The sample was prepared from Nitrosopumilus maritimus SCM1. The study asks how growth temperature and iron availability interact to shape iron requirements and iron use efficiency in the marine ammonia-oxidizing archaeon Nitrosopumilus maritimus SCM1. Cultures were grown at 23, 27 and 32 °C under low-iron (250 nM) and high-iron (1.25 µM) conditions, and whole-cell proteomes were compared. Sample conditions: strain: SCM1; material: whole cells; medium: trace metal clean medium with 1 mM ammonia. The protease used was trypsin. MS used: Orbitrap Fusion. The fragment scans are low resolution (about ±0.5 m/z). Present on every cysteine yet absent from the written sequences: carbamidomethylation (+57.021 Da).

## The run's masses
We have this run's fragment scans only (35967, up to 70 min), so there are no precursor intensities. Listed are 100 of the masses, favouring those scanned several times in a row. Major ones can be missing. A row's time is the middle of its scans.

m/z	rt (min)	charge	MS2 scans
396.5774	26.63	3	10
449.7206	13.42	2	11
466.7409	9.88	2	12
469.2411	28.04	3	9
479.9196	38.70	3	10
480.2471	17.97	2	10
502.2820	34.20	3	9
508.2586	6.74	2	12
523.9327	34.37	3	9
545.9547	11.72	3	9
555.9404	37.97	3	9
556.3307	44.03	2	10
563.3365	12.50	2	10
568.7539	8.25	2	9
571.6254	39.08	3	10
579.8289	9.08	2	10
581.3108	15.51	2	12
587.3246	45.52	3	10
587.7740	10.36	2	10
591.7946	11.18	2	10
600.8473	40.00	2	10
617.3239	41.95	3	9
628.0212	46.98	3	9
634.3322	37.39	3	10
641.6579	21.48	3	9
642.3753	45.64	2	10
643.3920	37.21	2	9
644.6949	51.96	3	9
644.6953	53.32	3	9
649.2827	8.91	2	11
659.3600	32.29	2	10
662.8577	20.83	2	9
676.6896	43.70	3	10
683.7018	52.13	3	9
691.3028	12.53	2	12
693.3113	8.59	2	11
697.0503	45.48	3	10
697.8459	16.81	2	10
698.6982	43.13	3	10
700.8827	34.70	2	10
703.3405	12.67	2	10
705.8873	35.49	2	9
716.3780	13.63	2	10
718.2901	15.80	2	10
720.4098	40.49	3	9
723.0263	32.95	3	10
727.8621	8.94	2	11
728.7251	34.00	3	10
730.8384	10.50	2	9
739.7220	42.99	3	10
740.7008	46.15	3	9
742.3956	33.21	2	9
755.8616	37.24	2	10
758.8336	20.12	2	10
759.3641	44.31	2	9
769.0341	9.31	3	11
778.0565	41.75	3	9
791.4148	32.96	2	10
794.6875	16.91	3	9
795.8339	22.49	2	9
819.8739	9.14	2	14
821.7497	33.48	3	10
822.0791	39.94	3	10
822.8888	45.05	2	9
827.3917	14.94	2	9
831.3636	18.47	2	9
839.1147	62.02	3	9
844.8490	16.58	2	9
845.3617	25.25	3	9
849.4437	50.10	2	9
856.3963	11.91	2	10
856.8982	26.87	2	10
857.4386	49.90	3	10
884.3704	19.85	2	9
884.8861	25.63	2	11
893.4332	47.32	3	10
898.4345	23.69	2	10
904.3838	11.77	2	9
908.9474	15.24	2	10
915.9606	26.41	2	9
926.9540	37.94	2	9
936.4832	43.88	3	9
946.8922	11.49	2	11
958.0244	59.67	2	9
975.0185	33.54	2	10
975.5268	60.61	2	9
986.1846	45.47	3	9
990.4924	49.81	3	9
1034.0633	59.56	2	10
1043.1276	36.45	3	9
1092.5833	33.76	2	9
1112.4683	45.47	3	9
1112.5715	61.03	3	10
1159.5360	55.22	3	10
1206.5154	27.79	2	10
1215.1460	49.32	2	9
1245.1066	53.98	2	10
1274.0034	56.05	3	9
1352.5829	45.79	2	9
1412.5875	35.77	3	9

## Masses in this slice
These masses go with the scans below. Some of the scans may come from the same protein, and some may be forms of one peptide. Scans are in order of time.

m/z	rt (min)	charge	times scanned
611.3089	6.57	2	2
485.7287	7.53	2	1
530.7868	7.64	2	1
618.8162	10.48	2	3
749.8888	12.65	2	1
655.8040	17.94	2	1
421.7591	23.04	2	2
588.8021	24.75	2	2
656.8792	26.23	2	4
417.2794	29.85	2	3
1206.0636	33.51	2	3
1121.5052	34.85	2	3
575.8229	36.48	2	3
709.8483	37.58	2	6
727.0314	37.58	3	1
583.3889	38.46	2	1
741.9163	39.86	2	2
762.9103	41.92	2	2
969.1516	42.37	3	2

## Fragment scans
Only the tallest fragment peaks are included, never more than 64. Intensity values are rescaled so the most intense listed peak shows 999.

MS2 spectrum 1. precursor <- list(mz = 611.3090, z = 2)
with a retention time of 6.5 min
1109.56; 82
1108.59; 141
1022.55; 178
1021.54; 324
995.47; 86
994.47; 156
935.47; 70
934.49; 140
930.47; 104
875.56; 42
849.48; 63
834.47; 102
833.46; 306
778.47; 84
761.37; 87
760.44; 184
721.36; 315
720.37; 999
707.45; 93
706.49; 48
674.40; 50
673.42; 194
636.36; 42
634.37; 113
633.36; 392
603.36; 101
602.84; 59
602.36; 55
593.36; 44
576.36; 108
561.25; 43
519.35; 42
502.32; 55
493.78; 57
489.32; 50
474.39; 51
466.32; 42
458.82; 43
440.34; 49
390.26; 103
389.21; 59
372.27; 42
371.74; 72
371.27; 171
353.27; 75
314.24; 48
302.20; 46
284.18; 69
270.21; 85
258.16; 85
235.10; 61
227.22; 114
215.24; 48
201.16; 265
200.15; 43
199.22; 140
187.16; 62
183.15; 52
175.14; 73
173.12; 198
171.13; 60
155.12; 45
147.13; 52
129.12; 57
Potential peptides:
- LSSTLSGGESQR (99%)
Marked peaks: 175.14 -> y1 | 390.26 -> y3 | 519.35 -> y4 | 576.36 -> y5 | 633.36 -> y6 | 720.37 -> y7 | 833.46 -> y8 | 934.49 -> y9 | 1021.54 -> y10 | 1108.59 -> y11 | 201.16 -> b2 | 389.21 -> b4 | 183.15 -> b2-H2O | 270.21 -> b3-H2O | 371.27 -> b4-H2O | 173.12 -> a2 | 474.39 -> a5 | 602.36 -> precursor-H2O++ | 634.37 -> y6 isotope | 721.36 -> y7 isotope | 834.47 -> y8 isotope | 935.47 -> y9 isotope | 1022.55 -> y10 isotope | 1109.56 -> y11 isotope

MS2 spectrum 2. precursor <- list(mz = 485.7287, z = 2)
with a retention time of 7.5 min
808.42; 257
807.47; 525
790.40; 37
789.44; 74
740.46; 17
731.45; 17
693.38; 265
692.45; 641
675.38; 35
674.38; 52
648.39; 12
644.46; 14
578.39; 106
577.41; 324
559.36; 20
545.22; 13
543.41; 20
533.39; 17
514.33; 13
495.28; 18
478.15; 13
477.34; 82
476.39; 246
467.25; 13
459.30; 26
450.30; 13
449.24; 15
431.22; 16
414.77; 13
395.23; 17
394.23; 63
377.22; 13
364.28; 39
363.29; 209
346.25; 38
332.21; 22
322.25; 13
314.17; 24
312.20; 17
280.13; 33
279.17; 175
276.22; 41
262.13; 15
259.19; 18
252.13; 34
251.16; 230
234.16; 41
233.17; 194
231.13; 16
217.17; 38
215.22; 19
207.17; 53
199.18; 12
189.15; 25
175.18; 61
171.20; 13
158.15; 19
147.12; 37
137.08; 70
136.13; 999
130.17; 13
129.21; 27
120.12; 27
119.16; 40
Potential peptides:
- YDDTLSTR (99%)
Marked peaks: 175.18 -> y1 | 276.22 -> y2 | 363.29 -> y3 | 476.39 -> y4 | 577.41 -> y5 | 692.45 -> y6 | 807.47 -> y7 | 279.17 -> b2 | 394.23 -> b3 | 346.25 -> y3-NH3 | 459.30 -> y4-NH3 | 559.36 -> y5-H2O | 674.38 -> y6-H2O | 789.44 -> y7-H2O | 251.16 -> a2 | 364.28 -> y3 isotope | 395.23 -> b3 isotope | 477.34 -> y4 isotope | 578.39 -> y5 isotope | 693.38 -> y6 isotope | 808.42 -> y7 isotope

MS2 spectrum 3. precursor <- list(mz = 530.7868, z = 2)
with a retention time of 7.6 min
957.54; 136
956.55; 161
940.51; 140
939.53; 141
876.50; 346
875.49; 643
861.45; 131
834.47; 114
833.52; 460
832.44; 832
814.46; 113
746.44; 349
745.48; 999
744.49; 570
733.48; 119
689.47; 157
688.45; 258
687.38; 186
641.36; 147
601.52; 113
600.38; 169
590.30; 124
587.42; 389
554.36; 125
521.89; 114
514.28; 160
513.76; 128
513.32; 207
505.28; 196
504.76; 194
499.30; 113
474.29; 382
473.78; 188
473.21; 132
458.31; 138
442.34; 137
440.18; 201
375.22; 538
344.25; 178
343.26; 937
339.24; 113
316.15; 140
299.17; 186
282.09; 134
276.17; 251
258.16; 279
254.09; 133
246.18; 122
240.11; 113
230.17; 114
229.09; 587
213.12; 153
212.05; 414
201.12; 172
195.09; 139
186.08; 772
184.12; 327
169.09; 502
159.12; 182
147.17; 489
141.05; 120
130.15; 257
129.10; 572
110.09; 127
Potential peptides:
- NNSGTLVVEK (99%)
Marked peaks: 147.17 -> y1 | 276.17 -> y2 | 375.22 -> y3 | 474.29 -> y4 | 587.42 -> y5 | 688.45 -> y6 | 745.48 -> y7 | 832.44 -> y8 | 473.78 -> y9++ | 229.09 -> b2 | 316.15 -> b3 | 129.10 -> y1-H2O | 258.16 -> y2-H2O | 814.46 -> y8-H2O | 212.05 -> b2-NH3 | 299.17 -> b3-NH3 | 201.12 -> a2 | 521.89 -> precursor-H2O++ | 746.44 -> y7 isotope | 833.52 -> y8 isotope

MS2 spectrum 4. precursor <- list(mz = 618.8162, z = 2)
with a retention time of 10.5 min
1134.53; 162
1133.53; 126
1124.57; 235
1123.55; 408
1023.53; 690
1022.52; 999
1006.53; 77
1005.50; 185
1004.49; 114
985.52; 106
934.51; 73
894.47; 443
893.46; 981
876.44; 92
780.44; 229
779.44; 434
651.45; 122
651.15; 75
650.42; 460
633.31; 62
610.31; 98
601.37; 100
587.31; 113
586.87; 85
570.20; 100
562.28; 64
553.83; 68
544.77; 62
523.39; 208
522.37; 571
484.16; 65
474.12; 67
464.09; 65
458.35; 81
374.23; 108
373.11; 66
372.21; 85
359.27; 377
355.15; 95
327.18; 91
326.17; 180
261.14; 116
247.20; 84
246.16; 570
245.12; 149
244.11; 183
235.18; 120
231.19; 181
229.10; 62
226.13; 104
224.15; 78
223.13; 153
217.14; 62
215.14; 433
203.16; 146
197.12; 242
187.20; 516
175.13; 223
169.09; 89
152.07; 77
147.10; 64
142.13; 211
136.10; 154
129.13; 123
Potential peptides:
- LTENEQYIAR (99%)
Marked peaks: 175.13 -> y1 | 246.16 -> y2 | 359.27 -> y3 | 522.37 -> y4 | 650.42 -> y5 | 779.44 -> y6 | 893.46 -> y7 | 1022.52 -> y8 | 1123.55 -> y9 | 562.28 -> y9++ | 215.14 -> b2 | 458.35 -> b4 | 587.31 -> b5 | 229.10 -> y2-NH3 | 633.31 -> y5-NH3 | 876.44 -> y7-NH3 | 1004.49 -> y8-H2O | 1005.50 -> y8-NH3 | 197.12 -> b2-H2O | 326.17 -> b3-H2O | 570.20 -> b5-NH3 | 187.20 -> a2 | 136.10 -> imm(Y) | 523.39 -> y4 isotope | 780.44 -> y6 isotope | 894.47 -> y7 isotope | 1006.53 -> y8-NH3 isotope | 1023.53 -> y8 isotope | 1124.57 -> y9 isotope

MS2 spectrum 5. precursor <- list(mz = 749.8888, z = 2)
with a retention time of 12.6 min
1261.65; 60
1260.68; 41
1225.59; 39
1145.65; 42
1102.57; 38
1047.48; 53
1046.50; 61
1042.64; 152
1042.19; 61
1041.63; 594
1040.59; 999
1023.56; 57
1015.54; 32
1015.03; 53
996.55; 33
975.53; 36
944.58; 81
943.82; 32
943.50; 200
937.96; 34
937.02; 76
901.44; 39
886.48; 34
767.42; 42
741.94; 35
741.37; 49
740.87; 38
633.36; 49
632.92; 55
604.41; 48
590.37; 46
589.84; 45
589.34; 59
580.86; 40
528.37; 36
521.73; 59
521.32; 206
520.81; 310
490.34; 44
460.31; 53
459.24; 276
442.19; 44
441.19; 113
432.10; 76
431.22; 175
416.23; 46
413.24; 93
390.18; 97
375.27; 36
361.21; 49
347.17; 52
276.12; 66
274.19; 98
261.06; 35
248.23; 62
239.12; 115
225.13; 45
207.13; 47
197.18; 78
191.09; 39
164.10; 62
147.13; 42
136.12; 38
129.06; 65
Potential peptides:
- AYSHPPTTLQEVR (90%)
Marked peaks: 274.19 -> y2 | 943.50 -> y8 | 1040.59 -> y9 | 520.81 -> y9++ | 589.34 -> y10++ | 632.92 -> y11++ | 459.24 -> b4 | 1225.59 -> b11 | 1023.56 -> y9-NH3 | 441.19 -> b4-H2O | 207.13 -> a2 | 431.22 -> a4 | 528.37 -> a5 | 136.12 -> imm(Y) | 442.19 -> b4-H2O isotope | 460.31 -> b4 isotope | 1041.63 -> y9 isotope

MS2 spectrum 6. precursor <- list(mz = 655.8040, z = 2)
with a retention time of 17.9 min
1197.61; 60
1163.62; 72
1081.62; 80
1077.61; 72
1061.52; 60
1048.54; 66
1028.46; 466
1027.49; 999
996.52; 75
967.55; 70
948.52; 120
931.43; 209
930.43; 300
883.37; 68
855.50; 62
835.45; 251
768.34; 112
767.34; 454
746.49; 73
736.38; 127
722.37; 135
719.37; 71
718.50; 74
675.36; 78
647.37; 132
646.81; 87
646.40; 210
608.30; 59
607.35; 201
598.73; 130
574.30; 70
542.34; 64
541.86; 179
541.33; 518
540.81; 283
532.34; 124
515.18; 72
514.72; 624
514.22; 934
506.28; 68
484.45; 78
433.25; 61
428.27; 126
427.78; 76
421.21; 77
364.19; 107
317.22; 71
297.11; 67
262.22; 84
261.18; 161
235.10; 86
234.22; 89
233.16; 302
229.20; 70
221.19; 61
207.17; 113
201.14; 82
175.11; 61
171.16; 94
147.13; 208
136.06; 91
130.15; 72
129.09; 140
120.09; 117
Potential peptides:
- IGIPYCTNCGR (99%)
Marked peaks: 175.11 -> y1 | 506.28 -> y4 | 607.35 -> y5 | 767.34 -> y6 | 930.43 -> y7 | 1027.49 -> y8 | 514.22 -> y8++ | 1197.61 -> y10 | 171.16 -> b2 | 1061.52 -> b9-H2O | 646.81 -> precursor-H2O++ | 136.06 -> imm(Y) | 608.30 -> y5 isotope | 768.34 -> y6 isotope | 931.43 -> y7 isotope | 1028.46 -> y8 isotope

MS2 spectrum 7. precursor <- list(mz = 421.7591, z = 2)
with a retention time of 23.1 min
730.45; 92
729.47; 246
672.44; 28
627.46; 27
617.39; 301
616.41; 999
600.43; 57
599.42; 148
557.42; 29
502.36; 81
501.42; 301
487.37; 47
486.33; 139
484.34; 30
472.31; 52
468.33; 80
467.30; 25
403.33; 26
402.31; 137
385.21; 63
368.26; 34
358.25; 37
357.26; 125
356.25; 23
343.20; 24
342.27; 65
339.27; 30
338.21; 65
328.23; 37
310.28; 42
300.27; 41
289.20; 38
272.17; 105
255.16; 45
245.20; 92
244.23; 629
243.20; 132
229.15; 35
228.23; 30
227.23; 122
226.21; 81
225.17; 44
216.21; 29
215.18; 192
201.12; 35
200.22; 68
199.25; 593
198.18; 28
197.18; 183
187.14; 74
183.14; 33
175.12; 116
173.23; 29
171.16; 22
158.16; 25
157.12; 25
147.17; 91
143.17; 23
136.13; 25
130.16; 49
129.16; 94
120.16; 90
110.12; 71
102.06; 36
Potential peptides:
- LLDVLNR (99%)
Marked peaks: 175.12 -> y1 | 289.20 -> y2 | 402.31 -> y3 | 501.42 -> y4 | 616.41 -> y5 | 729.47 -> y6 | 227.23 -> b2 | 342.27 -> b3 | 157.12 -> y1-H2O | 272.17 -> y2-NH3 | 484.34 -> y4-NH3 | 599.42 -> y5-NH3 | 199.25 -> a2 | 403.33 -> y3 isotope | 502.36 -> y4 isotope | 600.43 -> y5-NH3 isotope | 617.39 -> y5 isotope | 730.45 -> y6 isotope

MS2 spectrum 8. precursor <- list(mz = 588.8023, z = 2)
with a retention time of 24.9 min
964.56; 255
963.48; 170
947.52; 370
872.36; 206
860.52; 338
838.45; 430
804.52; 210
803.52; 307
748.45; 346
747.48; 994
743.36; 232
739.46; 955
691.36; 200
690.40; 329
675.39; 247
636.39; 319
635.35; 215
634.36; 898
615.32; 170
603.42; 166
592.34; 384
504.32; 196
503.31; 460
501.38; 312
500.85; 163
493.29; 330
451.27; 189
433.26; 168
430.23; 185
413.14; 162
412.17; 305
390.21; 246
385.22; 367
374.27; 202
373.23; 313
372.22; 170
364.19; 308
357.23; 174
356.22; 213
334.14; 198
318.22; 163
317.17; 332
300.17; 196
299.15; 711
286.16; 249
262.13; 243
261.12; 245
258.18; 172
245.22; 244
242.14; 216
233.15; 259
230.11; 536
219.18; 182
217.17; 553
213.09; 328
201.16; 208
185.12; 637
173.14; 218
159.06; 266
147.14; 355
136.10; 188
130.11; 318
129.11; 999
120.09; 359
Potential peptides:
- DNSLIMLQDK (99%)
Marked peaks: 147.14 -> y1 | 262.13 -> y2 | 390.21 -> y3 | 503.31 -> y4 | 634.36 -> y5 | 747.48 -> y6 | 860.52 -> y7 | 947.52 -> y8 | 230.11 -> b2 | 317.17 -> b3 | 430.23 -> b4 | 129.11 -> y1-H2O | 245.22 -> y2-NH3 | 372.22 -> y3-H2O | 213.09 -> b2-NH3 | 299.15 -> b3-H2O | 412.17 -> b4-H2O | 504.32 -> y4 isotope | 635.35 -> y5 isotope | 748.45 -> y6 isotope

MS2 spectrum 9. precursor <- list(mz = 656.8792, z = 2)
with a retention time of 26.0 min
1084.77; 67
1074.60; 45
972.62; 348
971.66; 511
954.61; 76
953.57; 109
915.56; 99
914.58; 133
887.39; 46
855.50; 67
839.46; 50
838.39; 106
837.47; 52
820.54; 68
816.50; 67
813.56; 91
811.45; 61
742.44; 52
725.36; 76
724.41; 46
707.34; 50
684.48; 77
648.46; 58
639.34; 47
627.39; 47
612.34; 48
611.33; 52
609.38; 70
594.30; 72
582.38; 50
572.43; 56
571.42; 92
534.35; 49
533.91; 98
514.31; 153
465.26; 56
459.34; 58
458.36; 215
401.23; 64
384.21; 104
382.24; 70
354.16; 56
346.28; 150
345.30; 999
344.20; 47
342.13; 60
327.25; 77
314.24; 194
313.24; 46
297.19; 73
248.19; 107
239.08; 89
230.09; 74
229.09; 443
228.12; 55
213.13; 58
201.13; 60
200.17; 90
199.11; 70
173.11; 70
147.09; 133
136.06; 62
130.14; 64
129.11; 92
Potential peptides:
- GGNLGTEIIIPTK (99%)
Marked peaks: 147.09 -> y1 | 248.19 -> y2 | 345.30 -> y3 | 458.36 -> y4 | 571.42 -> y5 | 684.48 -> y6 | 813.56 -> y7 | 914.58 -> y8 | 971.66 -> y9 | 1084.77 -> y10 | 229.09 -> b3 | 342.13 -> b4 | 742.44 -> b8 | 855.50 -> b9 | 129.11 -> y1-H2O | 327.25 -> y3-H2O | 953.57 -> y9-H2O | 533.91 -> y10-H2O++ | 382.24 -> b5-NH3 | 611.33 -> b7-H2O | 724.41 -> b8-H2O | 725.36 -> b8-NH3 | 837.47 -> b9-H2O | 838.39 -> b9-NH3 | 314.24 -> a4 | 459.34 -> y4 isotope | 839.46 -> b9-NH3 isotope | 915.56 -> y8 isotope | 972.62 -> y9 isotope

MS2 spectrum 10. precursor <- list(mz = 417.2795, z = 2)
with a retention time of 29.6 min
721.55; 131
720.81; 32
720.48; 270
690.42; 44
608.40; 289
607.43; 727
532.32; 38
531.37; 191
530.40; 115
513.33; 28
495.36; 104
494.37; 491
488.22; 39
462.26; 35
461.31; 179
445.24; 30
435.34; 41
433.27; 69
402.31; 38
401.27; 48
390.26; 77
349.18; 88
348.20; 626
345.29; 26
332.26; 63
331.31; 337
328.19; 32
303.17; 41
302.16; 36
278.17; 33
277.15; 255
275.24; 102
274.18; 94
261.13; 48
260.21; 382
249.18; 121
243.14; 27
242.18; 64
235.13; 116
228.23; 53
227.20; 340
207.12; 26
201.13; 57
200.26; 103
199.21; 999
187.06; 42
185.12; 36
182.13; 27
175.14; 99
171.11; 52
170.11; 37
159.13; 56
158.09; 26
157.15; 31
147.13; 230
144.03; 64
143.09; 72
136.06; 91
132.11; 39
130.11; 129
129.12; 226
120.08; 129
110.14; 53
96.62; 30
Potential peptides:
- LLIYALK (99%)
Marked peaks: 147.13 -> y1 | 260.21 -> y2 | 331.31 -> y3 | 494.37 -> y4 | 607.43 -> y5 | 720.48 -> y6 | 227.20 -> b2 | 129.12 -> y1-H2O | 242.18 -> y2-H2O | 199.21 -> a2 | 136.06 -> imm(Y) | 495.36 -> y4 isotope | 608.40 -> y5 isotope

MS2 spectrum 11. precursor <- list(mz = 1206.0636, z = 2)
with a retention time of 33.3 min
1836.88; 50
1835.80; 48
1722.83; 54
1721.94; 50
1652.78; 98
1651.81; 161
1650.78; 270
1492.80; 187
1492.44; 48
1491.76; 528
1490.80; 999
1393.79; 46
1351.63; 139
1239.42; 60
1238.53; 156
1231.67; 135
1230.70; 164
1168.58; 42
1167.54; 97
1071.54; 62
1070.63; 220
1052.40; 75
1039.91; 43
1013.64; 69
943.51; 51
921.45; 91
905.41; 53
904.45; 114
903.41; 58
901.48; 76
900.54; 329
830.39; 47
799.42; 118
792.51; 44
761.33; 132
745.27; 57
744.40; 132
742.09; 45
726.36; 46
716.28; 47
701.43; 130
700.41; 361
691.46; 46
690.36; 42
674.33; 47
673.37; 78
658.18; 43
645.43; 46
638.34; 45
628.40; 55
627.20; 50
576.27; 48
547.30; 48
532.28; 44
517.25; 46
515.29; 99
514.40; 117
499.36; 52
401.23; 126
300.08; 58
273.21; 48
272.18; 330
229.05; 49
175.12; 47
Potential peptides:
- VFSQNNACPYCGLTVGELEPR (99%)
Marked peaks: 175.12 -> y1 | 272.18 -> y2 | 401.23 -> y3 | 514.40 -> y4 | 700.41 -> y6 | 799.42 -> y7 | 900.54 -> y8 | 1013.64 -> y9 | 1070.63 -> y10 | 1230.70 -> y11 | 1393.79 -> y12 | 1490.80 -> y13 | 1650.78 -> y14 | 1721.94 -> y15 | 1835.80 -> y16 | 576.27 -> b5 | 690.36 -> b6 | 761.33 -> b7 | 921.45 -> b8 | 229.05 -> b2-H2O | 673.37 -> b6-NH3 | 744.40 -> b7-NH3 | 903.41 -> b8-H2O | 904.45 -> b8-NH3 | 701.43 -> y6 isotope | 745.27 -> b7-NH3 isotope | 901.48 -> y8 isotope | 905.41 -> b8-NH3 isotope | 1071.54 -> y10 isotope | 1231.67 -> y11 isotope | 1491.76 -> y13 isotope | 1651.81 -> y14 isotope | 1722.83 -> y15 isotope | 1836.88 -> y16 isotope

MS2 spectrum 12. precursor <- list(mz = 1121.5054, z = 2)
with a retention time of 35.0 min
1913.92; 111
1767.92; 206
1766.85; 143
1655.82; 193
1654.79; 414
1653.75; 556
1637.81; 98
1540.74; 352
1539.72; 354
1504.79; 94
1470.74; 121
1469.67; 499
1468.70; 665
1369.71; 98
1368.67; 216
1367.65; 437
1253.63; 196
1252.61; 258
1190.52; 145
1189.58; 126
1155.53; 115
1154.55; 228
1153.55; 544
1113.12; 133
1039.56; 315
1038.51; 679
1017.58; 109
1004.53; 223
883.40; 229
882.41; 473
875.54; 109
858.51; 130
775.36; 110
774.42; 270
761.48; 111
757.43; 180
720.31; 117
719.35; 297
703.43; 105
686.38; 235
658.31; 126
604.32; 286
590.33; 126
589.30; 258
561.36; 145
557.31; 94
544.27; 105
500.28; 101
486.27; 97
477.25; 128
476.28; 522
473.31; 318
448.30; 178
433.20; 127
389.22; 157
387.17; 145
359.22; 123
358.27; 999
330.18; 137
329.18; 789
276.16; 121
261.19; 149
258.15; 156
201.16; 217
Potential peptides:
- AEQFLNATDVDGVYDMDPNK (99%)
Marked peaks: 261.19 -> y2 | 358.27 -> y3 | 473.31 -> y4 | 604.32 -> y5 | 719.35 -> y6 | 882.41 -> y7 | 1038.51 -> y9 | 1153.55 -> y10 | 1252.61 -> y11 | 1367.65 -> y12 | 1468.70 -> y13 | 1539.72 -> y14 | 1653.75 -> y15 | 1766.85 -> y16 | 1913.92 -> y17 | 201.16 -> b2 | 329.18 -> b3 | 476.28 -> b4 | 589.30 -> b5 | 703.43 -> b6 | 774.42 -> b7 | 875.54 -> b8 | 761.48 -> y14-H2O++ | 686.38 -> b6-NH3 | 757.43 -> b7-NH3 | 858.51 -> b8-NH3 | 448.30 -> a4 | 561.36 -> a5 | 359.22 -> y3 isotope | 477.25 -> b4 isotope | 590.33 -> b5 isotope | 720.31 -> y6 isotope | 775.36 -> b7 isotope | 883.40 -> y7 isotope | 1039.56 -> y9 isotope | 1154.55 -> y10 isotope | 1253.63 -> y11 isotope | 1368.67 -> y12 isotope | 1469.67 -> y13 isotope | 1540.74 -> y14 isotope | 1654.79 -> y15 isotope

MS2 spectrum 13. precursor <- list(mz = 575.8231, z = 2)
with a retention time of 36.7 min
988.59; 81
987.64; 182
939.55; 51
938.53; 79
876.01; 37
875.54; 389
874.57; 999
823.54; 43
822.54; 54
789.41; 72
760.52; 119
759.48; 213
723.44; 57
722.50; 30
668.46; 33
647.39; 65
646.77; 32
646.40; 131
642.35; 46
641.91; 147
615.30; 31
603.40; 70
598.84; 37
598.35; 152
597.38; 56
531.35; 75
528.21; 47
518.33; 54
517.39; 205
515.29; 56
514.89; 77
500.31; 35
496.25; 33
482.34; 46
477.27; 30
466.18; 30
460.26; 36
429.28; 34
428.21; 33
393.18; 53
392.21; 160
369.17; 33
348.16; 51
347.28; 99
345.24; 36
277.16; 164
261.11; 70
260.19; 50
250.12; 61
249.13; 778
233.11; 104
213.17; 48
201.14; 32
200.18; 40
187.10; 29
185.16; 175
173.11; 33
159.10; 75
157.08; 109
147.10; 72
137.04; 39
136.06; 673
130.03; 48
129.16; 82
Potential peptides:
- YLDLEGLSIK (99%)
Marked peaks: 147.10 -> y1 | 260.19 -> y2 | 347.28 -> y3 | 460.26 -> y4 | 517.39 -> y5 | 646.40 -> y6 | 759.48 -> y7 | 874.57 -> y8 | 987.64 -> y9 | 277.16 -> b2 | 392.21 -> b3 | 129.16 -> y1-H2O | 500.31 -> y5-NH3 | 249.13 -> a2 | 477.27 -> a4 | 393.18 -> b3 isotope | 518.33 -> y5 isotope | 760.52 -> y7 isotope | 875.54 -> y8 isotope | 988.59 -> y9 isotope

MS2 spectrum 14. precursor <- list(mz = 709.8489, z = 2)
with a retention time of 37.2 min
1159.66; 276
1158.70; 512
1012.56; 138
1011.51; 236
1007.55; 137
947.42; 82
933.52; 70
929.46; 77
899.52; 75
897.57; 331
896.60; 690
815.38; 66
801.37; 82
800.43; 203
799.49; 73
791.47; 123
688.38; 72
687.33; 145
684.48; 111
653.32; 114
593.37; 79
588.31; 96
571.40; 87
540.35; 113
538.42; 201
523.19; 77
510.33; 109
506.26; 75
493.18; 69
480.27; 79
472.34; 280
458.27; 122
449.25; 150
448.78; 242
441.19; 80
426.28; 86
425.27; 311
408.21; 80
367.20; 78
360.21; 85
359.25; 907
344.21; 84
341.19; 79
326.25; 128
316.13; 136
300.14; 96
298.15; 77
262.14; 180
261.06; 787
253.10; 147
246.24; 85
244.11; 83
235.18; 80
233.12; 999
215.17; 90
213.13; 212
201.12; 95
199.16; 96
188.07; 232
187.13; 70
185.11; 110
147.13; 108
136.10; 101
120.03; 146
Potential peptides:
- MEFDPDLVIPDK (99%)
Marked peaks: 147.13 -> y1 | 359.25 -> y3 | 472.34 -> y4 | 571.40 -> y5 | 684.48 -> y6 | 799.49 -> y7 | 896.60 -> y8 | 448.78 -> y8++ | 1011.51 -> y9 | 1158.70 -> y10 | 261.06 -> b2 | 408.21 -> b3 | 523.19 -> b4 | 947.42 -> b8 | 341.19 -> y3-H2O | 929.46 -> b8-H2O | 233.12 -> a2 | 244.11 -> y2-H2O or b2-NH3 | 120.03 -> imm(F) | 360.21 -> y3 isotope | 897.57 -> y8 isotope | 1012.56 -> y9 isotope | 1159.66 -> y10 isotope

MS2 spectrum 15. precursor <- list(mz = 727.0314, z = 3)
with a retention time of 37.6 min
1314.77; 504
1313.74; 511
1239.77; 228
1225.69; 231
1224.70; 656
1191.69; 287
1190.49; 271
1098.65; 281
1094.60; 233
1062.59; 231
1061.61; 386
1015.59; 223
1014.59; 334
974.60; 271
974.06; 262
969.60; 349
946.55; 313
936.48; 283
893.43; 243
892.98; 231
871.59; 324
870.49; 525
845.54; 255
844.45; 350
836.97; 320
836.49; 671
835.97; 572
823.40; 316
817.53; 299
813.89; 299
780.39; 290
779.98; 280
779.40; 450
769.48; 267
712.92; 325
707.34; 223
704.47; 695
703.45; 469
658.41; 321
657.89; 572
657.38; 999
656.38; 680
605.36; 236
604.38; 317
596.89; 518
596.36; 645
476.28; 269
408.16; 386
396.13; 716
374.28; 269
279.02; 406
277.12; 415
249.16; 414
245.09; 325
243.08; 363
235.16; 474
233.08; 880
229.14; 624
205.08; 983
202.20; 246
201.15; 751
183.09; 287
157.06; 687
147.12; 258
Potential peptides:
- TMYILDEPTTGLHFADVQK (99%)
Marked peaks: 147.12 -> y1 | 374.28 -> y3 | 707.34 -> y6 | 844.45 -> y7 | 1014.59 -> y9 | 1313.74 -> y12 | 657.38 -> y12++ | 779.40 -> y14++ | 835.97 -> y15++ | 974.06 -> y17++ | 233.08 -> b2 | 396.13 -> b3 | 1098.65 -> y10-NH3 | 205.08 -> a2 | 1015.59 -> y9 isotope | 1314.77 -> y12 isotope

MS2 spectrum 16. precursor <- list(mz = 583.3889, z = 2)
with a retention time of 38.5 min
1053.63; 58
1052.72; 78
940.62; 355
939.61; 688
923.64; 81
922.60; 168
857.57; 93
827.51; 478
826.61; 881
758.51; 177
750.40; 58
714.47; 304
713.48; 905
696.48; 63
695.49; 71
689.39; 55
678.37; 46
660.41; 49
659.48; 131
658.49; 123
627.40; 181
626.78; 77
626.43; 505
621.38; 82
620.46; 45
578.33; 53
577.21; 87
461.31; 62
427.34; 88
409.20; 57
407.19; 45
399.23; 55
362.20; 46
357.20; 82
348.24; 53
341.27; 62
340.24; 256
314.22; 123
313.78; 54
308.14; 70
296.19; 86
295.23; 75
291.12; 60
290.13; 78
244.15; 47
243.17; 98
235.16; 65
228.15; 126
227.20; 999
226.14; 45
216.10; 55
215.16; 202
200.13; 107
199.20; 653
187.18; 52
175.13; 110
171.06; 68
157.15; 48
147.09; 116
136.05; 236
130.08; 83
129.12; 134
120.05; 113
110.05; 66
Potential peptides:
- ILILSPIIQR (99%)
Marked peaks: 175.13 -> y1 | 626.43 -> y5 | 313.78 -> y5++ | 713.48 -> y6 | 357.20 -> y6++ | 826.61 -> y7 | 939.61 -> y8 | 1052.72 -> y9 | 227.20 -> b2 | 340.24 -> b3 | 750.40 -> b7 | 157.15 -> y1-H2O | 399.23 -> y3-NH3 | 695.49 -> y6-H2O | 348.24 -> y6-H2O++ | 922.60 -> y8-NH3 | 620.46 -> b6-NH3 | 199.20 -> a2 | 714.47 -> y6 isotope | 827.51 -> y7 isotope | 923.64 -> y8-NH3 isotope | 940.62 -> y8 isotope | 1053.63 -> y9 isotope

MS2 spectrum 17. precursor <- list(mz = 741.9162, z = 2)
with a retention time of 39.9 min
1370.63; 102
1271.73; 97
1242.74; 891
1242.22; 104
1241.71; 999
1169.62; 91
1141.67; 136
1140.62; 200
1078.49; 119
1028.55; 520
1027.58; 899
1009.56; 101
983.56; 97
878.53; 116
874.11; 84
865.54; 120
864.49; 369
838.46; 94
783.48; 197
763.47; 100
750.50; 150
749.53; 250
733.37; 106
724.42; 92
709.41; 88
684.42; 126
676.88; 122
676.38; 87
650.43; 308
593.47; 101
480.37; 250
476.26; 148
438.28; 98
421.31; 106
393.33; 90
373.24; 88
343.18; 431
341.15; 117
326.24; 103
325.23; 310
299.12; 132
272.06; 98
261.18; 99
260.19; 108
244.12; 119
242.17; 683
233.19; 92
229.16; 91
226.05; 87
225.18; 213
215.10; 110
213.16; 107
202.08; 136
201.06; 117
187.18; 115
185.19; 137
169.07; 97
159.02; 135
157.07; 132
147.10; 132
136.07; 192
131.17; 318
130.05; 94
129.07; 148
Potential peptides:
- LQTIYDVGLGYIK (99%)
Marked peaks: 147.10 -> y1 | 260.19 -> y2 | 480.37 -> y4 | 593.47 -> y5 | 650.43 -> y6 | 749.53 -> y7 | 864.49 -> y8 | 1027.58 -> y9 | 1140.62 -> y10 | 1241.71 -> y11 | 242.17 -> b2 | 343.18 -> b3 | 129.07 -> y1-H2O | 1009.56 -> y9-H2O | 225.18 -> b2-NH3 | 325.23 -> b3-H2O | 438.28 -> b4-H2O | 136.07 -> imm(Y) | 750.50 -> y7 isotope | 865.54 -> y8 isotope | 1028.55 -> y9 isotope | 1141.67 -> y10 isotope

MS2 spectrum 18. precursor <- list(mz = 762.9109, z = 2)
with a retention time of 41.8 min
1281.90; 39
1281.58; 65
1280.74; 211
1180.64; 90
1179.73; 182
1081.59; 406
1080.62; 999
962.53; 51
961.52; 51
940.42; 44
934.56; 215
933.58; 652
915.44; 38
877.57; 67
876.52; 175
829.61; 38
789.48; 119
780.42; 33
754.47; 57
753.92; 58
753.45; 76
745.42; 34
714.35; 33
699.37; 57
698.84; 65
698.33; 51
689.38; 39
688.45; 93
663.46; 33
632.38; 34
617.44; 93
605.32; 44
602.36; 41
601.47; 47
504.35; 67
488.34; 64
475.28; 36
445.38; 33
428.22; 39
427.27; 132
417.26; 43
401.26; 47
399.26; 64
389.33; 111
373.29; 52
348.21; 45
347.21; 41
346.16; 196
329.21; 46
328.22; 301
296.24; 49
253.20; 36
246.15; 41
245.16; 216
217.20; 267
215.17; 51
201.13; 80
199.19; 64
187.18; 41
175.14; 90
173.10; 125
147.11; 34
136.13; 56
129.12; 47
Potential peptides:
- MLTVFGSTALDTIR (99%)
Marked peaks: 175.14 -> y1 | 389.33 -> y3 | 504.35 -> y4 | 617.44 -> y5 | 688.45 -> y6 | 789.48 -> y7 | 876.52 -> y8 | 933.58 -> y9 | 1080.62 -> y10 | 1179.73 -> y11 | 1280.74 -> y12 | 245.16 -> b2 | 346.16 -> b3 | 445.38 -> b4 | 915.44 -> y9-H2O | 328.22 -> b3-H2O | 427.27 -> b4-H2O | 217.20 -> a2 | 417.26 -> a4 | 753.92 -> precursor-H2O++ | 428.22 -> b4-H2O isotope | 689.38 -> y6 isotope | 877.57 -> y8 isotope | 934.56 -> y9 isotope | 1081.59 -> y10 isotope | 1180.64 -> y11 isotope | 1281.58 -> y12 isotope

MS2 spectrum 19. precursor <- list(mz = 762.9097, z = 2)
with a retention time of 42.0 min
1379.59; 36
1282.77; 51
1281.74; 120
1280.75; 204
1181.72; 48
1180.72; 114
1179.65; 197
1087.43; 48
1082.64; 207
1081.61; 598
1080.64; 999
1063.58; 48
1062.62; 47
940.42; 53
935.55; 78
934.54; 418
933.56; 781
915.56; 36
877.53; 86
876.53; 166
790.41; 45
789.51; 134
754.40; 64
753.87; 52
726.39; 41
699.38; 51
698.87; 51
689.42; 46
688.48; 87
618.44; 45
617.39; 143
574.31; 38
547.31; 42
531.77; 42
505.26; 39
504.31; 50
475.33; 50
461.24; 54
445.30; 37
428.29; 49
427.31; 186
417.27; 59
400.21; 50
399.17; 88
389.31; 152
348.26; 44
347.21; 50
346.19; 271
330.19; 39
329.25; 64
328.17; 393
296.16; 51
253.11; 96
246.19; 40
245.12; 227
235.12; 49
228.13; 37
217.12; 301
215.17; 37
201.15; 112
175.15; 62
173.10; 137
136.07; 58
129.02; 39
The same precursor as scan 18 and at about the same time. Recurring here: that scan's y5, y6, y7, y8, y9, y10, y11 and y12.
Potential peptides:
- MLTVFGSTALDTIR (99%)
Marked peaks: 175.15 -> y1 | 389.31 -> y3 | 504.31 -> y4 | 617.39 -> y5 | 688.48 -> y6 | 789.51 -> y7 | 876.53 -> y8 | 933.56 -> y9 | 1080.64 -> y10 | 1179.65 -> y11 | 1280.75 -> y12 | 245.12 -> b2 | 346.19 -> b3 | 445.30 -> b4 | 915.56 -> y9-H2O | 1062.62 -> y10-H2O | 1063.58 -> y10-NH3 | 228.13 -> b2-NH3 | 328.17 -> b3-H2O | 427.31 -> b4-H2O | 574.31 -> b5-H2O | 217.12 -> a2 | 417.27 -> a4 | 618.44 -> y5 isotope | 689.42 -> y6 isotope | 790.41 -> y7 isotope | 877.53 -> y8 isotope | 934.54 -> y9 isotope | 1081.61 -> y10 isotope | 1180.72 -> y11 isotope | 1281.74 -> y12 isotope

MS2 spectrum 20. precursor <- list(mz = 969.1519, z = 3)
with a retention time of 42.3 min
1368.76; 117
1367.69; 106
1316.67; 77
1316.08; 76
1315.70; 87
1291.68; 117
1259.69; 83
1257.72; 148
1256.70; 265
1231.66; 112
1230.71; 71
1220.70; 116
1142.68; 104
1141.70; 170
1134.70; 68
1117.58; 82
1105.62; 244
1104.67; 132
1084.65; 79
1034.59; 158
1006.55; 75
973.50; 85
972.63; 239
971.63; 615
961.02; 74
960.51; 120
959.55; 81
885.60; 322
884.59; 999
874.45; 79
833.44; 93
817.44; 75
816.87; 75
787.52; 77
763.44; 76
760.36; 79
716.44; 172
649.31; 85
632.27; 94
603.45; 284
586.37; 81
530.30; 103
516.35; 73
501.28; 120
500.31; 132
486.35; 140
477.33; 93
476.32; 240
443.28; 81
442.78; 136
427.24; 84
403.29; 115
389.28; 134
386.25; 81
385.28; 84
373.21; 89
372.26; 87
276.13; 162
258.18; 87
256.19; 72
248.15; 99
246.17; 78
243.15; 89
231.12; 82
Potential peptides:
- QFLEMMDKPDVDSIDGLSPAISIQQK (99%)
Marked peaks: 403.29 -> y3 | 516.35 -> y4 | 603.45 -> y5 | 716.44 -> y6 | 787.52 -> y7 | 884.59 -> y8 | 442.78 -> y8++ | 971.63 -> y9 | 486.35 -> y9++ | 1084.65 -> y10 | 1141.70 -> y11 | 1256.70 -> y12 | 1315.70 -> y24++ | 276.13 -> b2 | 389.28 -> b3 | 649.31 -> b5 | 385.28 -> y3-H2O | 586.37 -> y5-NH3 | 372.26 -> b3-NH3 | 500.31 -> b4-H2O | 632.27 -> b5-NH3 | 763.44 -> b6-NH3 | 248.15 -> a2 | 258.18 -> b2-H2O or y2-NH3 | 885.60 -> y8 isotope | 972.63 -> y9 isotope | 1142.68 -> y11 isotope | 1257.72 -> y12 isotope

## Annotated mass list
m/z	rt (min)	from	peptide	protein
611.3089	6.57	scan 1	LSSTLSGGESQR	uvrA
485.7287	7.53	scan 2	YDDTLSTR	PfkB domain protein (A9A2W4)
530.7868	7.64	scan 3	NNSGTLVVEK	uvrA
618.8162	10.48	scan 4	LTENEQYIAR	uvrA
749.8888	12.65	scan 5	AYSHPPTTLQEVR	pyrH
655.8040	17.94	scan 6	IGIPYCTNCGR	uvrA
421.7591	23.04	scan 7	LLDVLNR	uvrA
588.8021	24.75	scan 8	DNSLIMLQDK	uvrA
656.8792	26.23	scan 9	GGNLGTEIIIPTK	pyrH
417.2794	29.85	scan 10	LLIYALK	pyrH
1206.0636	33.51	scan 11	VFSQNNACPYCGLTVGELEPR	uvrA
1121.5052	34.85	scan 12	AEQFLNATDVDGVYDMDPNK	pyrH
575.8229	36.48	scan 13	YLDLEGLSIK	PfkB domain protein (A9A2W4)
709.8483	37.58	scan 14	MEFDPDLVIPDK	uvrA
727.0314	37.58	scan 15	TMYILDEPTTGLHFADVQK	uvrA
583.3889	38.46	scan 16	ILILSPIIQR	uvrA
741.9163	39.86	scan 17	LQTIYDVGLGYIK	uvrA
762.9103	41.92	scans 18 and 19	MLTVFGSTALDTIR	PfkB domain protein (A9A2W4)
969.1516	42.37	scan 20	QFLEMMDKPDVDSIDGLSPAISIQQK	uvrA

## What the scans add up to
- Scans 1, 3, 4, 6, 7, 8, 11, 14, 15, 16, 17 and 20: 12 peptides of UvrABC system protein A (uvrA, A9A4M2). These scans cover residues 65-90, 117-127, 150-159, 245-265, 286-297, 448-457, 483-494, 594-603, 606-615, 807-819 and 849-874 of its 939 residues.
- Scans 2, 13, 18 and 19: 3 peptides of PfkB domain protein (Nmar_1745, A9A2W4). These scans cover residues 1-14, 62-71 and 82-89 of its 297 residues.
- Scans 5, 9, 10 and 12: 4 peptides of Uridylate kinase (pyrH, A9A2S4). These scans cover residues 79-85, 88-100, 133-152 and 215-227 of its 227 residues.